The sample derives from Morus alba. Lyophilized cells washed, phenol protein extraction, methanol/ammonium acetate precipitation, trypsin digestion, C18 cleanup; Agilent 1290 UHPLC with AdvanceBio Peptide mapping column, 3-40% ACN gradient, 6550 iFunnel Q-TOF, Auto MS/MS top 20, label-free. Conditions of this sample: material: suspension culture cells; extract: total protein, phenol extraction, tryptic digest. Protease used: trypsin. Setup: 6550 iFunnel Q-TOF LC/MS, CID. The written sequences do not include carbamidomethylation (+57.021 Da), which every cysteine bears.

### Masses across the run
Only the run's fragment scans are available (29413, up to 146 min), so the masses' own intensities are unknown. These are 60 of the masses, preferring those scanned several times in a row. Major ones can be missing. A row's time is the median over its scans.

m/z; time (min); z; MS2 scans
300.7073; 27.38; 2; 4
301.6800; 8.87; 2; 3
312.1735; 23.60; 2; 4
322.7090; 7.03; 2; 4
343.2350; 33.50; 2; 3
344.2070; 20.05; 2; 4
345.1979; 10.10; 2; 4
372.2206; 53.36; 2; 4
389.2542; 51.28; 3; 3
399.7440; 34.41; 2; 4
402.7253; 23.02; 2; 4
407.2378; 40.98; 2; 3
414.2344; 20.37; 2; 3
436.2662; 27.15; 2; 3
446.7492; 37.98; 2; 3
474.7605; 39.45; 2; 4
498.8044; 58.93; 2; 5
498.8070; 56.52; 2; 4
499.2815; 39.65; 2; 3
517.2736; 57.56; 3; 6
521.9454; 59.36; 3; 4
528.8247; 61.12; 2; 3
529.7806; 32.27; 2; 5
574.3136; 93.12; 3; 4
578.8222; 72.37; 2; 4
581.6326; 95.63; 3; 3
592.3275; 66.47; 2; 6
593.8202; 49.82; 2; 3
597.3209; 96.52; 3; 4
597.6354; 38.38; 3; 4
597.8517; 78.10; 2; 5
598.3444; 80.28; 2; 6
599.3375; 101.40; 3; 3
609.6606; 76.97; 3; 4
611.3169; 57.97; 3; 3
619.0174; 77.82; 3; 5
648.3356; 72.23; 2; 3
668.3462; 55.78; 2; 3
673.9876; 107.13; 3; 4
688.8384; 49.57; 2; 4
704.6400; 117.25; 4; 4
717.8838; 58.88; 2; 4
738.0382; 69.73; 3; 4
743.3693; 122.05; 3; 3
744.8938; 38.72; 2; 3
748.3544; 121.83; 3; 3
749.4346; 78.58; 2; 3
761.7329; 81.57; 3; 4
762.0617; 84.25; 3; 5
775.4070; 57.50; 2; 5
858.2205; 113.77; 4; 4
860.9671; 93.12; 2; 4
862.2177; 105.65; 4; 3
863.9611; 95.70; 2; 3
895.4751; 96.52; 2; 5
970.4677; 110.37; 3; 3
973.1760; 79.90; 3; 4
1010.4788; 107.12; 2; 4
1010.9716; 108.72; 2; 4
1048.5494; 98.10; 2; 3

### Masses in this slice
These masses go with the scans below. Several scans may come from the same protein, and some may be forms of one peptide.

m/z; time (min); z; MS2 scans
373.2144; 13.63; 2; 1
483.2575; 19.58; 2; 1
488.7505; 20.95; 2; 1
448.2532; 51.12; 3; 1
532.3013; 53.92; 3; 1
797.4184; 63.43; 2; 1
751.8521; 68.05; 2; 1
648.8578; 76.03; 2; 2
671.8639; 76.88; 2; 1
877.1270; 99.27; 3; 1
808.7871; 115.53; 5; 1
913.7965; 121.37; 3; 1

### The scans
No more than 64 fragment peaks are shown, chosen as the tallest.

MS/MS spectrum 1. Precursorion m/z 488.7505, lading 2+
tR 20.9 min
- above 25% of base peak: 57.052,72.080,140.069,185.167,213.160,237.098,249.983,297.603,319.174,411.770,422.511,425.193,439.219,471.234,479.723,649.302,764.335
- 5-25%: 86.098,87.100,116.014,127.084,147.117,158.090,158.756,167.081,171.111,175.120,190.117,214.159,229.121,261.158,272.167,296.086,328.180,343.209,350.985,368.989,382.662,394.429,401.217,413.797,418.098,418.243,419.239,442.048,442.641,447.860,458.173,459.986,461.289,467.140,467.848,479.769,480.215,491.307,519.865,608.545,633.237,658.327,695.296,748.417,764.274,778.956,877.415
Assignment: VLDCAVSGR
Confidence in the match: 98%
Protein: 2-hydroxyacyl-CoA lyase (L484_027106, W9S901, Morus notabilis)
What each peak is: 764.335 = y7, 185.167 = a2, 72.080 = imm. V, 213.160 = b2, 439.219 = y8++, 649.302 = y6, 319.174 = y3, 877.415 = y8, 658.327 = b6, 86.098 = imm. L/I, 418.243 = y4, 175.120 = y1, 158.090 = y1-NH3, 401.217 = y4-NH3, 328.180 = b3

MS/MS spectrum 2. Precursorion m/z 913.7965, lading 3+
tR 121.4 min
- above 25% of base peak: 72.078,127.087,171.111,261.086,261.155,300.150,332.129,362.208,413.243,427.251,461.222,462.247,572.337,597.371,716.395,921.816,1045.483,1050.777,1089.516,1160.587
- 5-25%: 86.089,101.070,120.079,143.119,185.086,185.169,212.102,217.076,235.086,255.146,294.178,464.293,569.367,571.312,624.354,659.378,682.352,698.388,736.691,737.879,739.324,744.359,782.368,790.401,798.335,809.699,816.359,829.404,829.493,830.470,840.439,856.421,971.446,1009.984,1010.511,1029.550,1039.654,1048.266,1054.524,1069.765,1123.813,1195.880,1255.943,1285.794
Assignment: GIELIASENFTSFAVMEALGSPLTNK
Confidence in the match: 90%
Protein: Serine hydroxymethyltransferase (L484_026837, W9RUJ2, Morus notabilis)
What each peak is: 716.395 = y7, 362.208 = y3, 413.243 = b4, 300.150 = b3, 332.129 = int. MEA, 171.111 = b2, 572.337 = y5, 1160.587 = y11, 427.251 = int. ELIA, 72.078 = imm. V, 597.371 = b6, 261.155 = y2, 1029.550 = y10, 698.388 = y7-H2O, 120.079 = imm. F, 143.119 = a2, 829.493 = y8, 659.378 = y6, 569.367 = a6

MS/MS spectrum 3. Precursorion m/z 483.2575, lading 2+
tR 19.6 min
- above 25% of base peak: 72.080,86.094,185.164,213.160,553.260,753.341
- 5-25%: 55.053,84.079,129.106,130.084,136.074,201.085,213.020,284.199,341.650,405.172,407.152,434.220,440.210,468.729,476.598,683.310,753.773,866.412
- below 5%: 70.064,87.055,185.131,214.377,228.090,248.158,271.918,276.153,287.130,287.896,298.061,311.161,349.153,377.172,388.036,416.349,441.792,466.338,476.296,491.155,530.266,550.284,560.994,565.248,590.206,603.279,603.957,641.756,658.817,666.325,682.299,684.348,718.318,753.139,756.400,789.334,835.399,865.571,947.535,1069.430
Assignment: VLAEGGYEK
Confidence in the match: 85%
Protein: GRAM domain-containing protein (L484_026039, W9R7Z9, Morus notabilis)
What each peak is: 185.164 = a2, 753.341 = y7, 213.160 = b2, 72.080 = imm. V, 86.094 = imm. L/I, 553.260 = y5, 136.074 = imm. Y, 866.412 = y8, 130.084 = y1-NH3, 284.199 = b3, 407.152 = int. EGGY, 201.085 = int. AE, 341.650 = y6++, 84.079 = imm. K-NH3, 682.299 = y6, 276.153 = y2, 377.172 = y7++

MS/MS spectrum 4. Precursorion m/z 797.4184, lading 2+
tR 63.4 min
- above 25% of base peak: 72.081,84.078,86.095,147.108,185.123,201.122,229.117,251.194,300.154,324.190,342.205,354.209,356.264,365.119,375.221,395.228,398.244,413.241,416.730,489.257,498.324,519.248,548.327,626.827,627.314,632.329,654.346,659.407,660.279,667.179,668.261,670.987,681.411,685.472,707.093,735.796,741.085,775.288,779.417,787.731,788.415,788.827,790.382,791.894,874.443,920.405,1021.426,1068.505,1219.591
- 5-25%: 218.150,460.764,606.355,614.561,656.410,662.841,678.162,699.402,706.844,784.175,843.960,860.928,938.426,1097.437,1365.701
Assignment: EVLALCDHPAILDK
Confidence in the match: 90%
Protein: alanine transaminase (L484_017993, W9RA79, Morus notabilis)
What each peak is: 229.117 = b2, 1068.505 = y9, 626.827 = y11++, 375.221 = y3, 324.190 = b3-H2O, 72.081 = imm. V, 920.405 = b8-H2O, 86.095 = imm. L/I, 342.205 = b3, 395.228 = b4-H2O, 788.415 = precursor-H2O++, 201.122 = a2, 1219.591 = b11, 413.241 = b4, 938.426 = b8, 1365.701 = y12, 656.410 = y6

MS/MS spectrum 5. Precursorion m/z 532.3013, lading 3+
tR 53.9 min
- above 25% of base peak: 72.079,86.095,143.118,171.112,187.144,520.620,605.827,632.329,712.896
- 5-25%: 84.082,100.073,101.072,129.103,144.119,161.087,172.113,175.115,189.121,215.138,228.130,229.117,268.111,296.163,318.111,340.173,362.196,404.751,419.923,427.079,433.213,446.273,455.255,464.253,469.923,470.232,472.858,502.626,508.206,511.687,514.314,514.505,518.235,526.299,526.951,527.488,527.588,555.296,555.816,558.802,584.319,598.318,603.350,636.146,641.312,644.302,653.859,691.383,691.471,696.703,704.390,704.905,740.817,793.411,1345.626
Assignment: no confident match

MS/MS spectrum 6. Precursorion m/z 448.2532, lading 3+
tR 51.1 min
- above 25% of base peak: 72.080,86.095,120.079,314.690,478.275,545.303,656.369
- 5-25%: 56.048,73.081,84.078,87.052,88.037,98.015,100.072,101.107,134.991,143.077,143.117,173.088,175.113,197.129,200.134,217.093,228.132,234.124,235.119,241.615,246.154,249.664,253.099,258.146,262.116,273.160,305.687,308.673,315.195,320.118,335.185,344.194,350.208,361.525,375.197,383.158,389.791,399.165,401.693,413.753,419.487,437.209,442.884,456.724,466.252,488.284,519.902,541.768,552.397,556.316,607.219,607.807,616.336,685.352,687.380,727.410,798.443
Assignment: GLRDTIAAGIEAR
Confidence in the match: 99%
Protein: alanine transaminase (L484_017993, W9RA79, Morus notabilis)
What each peak is: 86.095 = imm. L/I, 545.303 = y5, 656.369 = b6, 616.336 = y6, 727.410 = b7, 344.194 = y7++, 335.185 = y7-H2O++, 375.197 = y3, 488.284 = y4, 687.380 = y7, 273.160 = y5++, 246.154 = y2, 308.673 = y6++, 143.117 = a2, 798.443 = b8

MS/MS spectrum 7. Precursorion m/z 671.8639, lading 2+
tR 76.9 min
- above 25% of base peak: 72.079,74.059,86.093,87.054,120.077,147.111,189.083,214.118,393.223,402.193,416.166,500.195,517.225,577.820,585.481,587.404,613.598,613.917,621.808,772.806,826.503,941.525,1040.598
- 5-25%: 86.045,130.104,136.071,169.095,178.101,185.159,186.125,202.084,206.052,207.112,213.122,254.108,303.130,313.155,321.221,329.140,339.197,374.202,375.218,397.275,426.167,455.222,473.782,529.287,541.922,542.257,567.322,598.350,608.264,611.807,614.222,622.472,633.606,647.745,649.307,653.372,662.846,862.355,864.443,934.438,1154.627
Assignment: TSNVDPLQLLDK
Confidence in the match: 99%
Protein: 4-(cytidine 5'-diphospho)-2-C-methyl-D-erythritol kinase (CMK, A0A1D8KVV9, Morus alba)
What each peak is: 941.525 = y8, 402.193 = b4, 826.503 = y7, 147.111 = y1, 72.079 = imm. V, 517.225 = b5, 189.083 = b2, 87.054 = imm. N, 86.093 = imm. L/I, 500.195 = b5-NH3, 74.059 = a1, 577.820 = y10++, 1040.598 = y9, 1154.627 = y10, 303.130 = b3, 374.202 = a4, 598.350 = y5-H2O, 375.218 = y3, 662.846 = precursor-H2O++

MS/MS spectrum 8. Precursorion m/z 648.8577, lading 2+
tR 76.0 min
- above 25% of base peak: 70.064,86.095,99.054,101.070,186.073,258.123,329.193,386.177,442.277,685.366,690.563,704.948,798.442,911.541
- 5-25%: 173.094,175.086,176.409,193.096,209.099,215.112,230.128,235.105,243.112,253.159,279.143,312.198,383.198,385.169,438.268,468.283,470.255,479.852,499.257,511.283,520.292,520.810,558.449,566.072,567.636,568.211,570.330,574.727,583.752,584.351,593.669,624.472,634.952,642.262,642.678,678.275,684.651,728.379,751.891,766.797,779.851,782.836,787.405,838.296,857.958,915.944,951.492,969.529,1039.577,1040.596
Assignment: AWQILDQIPGR
Confidence in the match: 99%
Protein: alanine transaminase (L484_017993, W9RA79, Morus notabilis)
What each peak is: 329.193 = y3, 101.070 = imm. Q, 442.277 = y4, 685.366 = y6, 386.177 = b3, 798.442 = y7, 86.095 = imm. L/I, 911.541 = y8, 258.123 = b2, 70.064 = imm. P, 511.283 = y9-H2O++, 1039.577 = y9, 570.330 = y5, 520.292 = y9++, 215.112 = y2-NH3, 230.128 = a2, 499.257 = b4, 951.492 = b8-NH3, 470.255 = int. QILD

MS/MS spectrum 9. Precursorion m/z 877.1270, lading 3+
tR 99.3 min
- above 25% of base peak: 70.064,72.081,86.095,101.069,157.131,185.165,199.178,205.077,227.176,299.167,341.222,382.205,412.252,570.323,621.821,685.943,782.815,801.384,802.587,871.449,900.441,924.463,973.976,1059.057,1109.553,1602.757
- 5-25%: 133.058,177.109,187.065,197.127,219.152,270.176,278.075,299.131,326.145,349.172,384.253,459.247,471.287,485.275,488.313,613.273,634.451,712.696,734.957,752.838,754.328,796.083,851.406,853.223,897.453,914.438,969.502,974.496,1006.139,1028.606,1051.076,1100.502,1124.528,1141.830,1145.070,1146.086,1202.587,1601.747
Assignment: LLNATGIVFVPGSGFGQAPGTWHFR
Confidence in the match: 90%
Protein: alanine transaminase (L484_017993, W9RA79, Morus notabilis)
What each peak is: 86.095 = imm. L/I, 801.384 = y15++, 199.178 = a2, 1059.057 = y20++, 973.976 = y18++, 227.176 = b2, 900.441 = y7, 1109.553 = y21++, 412.252 = b4, 924.463 = y17++, 70.064 = imm. P, 570.323 = b6, 1602.757 = y15 isotope, 341.222 = b3, 871.449 = precursor-NH3+++, 72.081 = imm. V, 101.069 = imm. Q, 1601.747 = y15, 1028.606 = b10, 197.127 = int. VP, 1146.086 = b23-NH3++, 459.247 = y3, 299.131 = int. PGSG, 1145.070 = y22++

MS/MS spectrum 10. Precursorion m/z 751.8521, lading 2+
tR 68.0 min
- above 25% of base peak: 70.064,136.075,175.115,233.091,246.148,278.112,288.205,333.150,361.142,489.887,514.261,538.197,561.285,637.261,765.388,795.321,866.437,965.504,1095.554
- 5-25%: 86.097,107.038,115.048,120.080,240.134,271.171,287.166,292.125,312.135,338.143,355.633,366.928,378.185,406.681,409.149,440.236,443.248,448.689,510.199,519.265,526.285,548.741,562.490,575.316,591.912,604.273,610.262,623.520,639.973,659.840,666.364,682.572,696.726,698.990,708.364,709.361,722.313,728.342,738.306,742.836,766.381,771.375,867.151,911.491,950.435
Assignment: GGYMEVTGFSADIR
Confidence in the match: 99%
Protein: alanine transaminase (L484_017993, W9RA79, Morus notabilis)
What each peak is: 866.437 = y8, 136.075 = imm. Y, 965.504 = y9, 561.285 = y5, 288.205 = y2, 765.388 = y7, 637.261 = b6, 538.197 = b5, 278.112 = b3, 795.321 = b8, 175.115 = y1, 292.125 = int. GFS, 86.097 = imm. L/I, 115.048 = b2, 271.171 = y2-NH3, 510.199 = a5, 120.080 = imm. F, 708.364 = y6, 409.149 = b4, 738.306 = b7, 742.836 = precursor-H2O++

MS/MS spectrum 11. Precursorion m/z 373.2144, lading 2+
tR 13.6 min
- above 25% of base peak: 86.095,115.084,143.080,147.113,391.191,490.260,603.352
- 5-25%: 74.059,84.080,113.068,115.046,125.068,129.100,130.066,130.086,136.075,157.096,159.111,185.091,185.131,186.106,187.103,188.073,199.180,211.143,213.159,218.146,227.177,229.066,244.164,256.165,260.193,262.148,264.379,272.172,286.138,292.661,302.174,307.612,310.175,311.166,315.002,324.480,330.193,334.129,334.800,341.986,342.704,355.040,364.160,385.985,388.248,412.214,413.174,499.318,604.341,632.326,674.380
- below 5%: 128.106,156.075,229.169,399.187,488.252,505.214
Assignment: AALVESR
Confidence in the match: 95%
Protein: t-SNARE coiled-coil homology domain-containing protein (L484_017760, W9R3D5, Morus notabilis)
What each peak is: 86.095 = imm. L/I, 490.260 = y4, 391.191 = y3, 603.352 = y5, 143.080 = b2, 115.084 = a2, 256.165 = b3, 302.174 = y5++, 262.148 = y2, 213.159 = int. LV, 674.380 = y6

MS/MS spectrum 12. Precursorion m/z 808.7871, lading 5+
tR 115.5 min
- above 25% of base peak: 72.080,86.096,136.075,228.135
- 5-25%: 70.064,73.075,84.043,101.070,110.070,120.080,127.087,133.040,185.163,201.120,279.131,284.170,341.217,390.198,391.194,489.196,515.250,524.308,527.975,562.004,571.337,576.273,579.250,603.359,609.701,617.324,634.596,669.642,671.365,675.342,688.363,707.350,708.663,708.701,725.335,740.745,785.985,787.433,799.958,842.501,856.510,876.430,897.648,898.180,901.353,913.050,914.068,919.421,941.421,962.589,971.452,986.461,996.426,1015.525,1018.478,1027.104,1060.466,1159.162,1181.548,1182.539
Assignment: VGALLLCDMAHISGLVAAQEAADPFEYCDIVTTTTHK + a sodium ion in place of a proton (+21.982 Da) (site open)
Confidence in the match: 40%
Protein: Serine hydroxymethyltransferase (L484_026837, W9RUJ2, Morus notabilis), if the peptide is right
What each peak is: 72.080 = imm. V, 86.096 = imm. L/I, 228.135 = b3, 136.075 = imm. Y, 101.070 = imm. Q, 120.080 = imm. F, 84.043 = imm. E-H2O, 110.070 = imm. H, 70.064 = imm. P, 787.433 = y7, 341.217 = b4, 284.170 = y2, 688.363 = y6, 1060.466 = y18++, 1015.525 = y9

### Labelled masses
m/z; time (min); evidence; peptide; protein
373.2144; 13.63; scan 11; AALVESR; t-SNARE coiled-coil homology domain-containing protein (W9R3D5)
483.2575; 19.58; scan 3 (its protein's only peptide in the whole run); VLAEGGYEK; GRAM domain-containing protein (W9R7Z9) (rests on one peptide)
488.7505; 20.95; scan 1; VLDCAVSGR; 2-hydroxyacyl-CoA lyase (W9S901)
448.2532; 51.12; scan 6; GLRDTIAAGIEAR; alanine transaminase (W9RA79)
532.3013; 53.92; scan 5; unknown; -
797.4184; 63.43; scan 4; EVLALCDHPAILDK; alanine transaminase (W9RA79)
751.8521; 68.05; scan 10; GGYMEVTGFSADIR; alanine transaminase (W9RA79)
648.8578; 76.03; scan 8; AWQILDQIPGR; alanine transaminase (W9RA79)
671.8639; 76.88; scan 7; TSNVDPLQLLDK; CMK
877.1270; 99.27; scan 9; LLNATGIVFVPGSGFGQAPGTWHFR; alanine transaminase (W9RA79)
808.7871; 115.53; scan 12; VGALLLCDMAHISGLVAAQEAADPFEYCDIVTTTTHK with a sodium ion in place of a proton (+21.982 Da); the site is not settled (only a guess); Serine hydroxymethyltransferase (W9RUJ2), if the peptide is right
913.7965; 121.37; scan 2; GIELIASENFTSFAVMEALGSPLTNK; Serine hydroxymethyltransferase (W9RUJ2)

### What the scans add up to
- Scans 4, 6, 8, 9 and 10: 5 peptides of alanine transaminase (L484_017993, W9RA79, Morus notabilis). These scans cover residues 124-137, 152-162, 175-187, 364-377 and 483-507 of its 537 residues.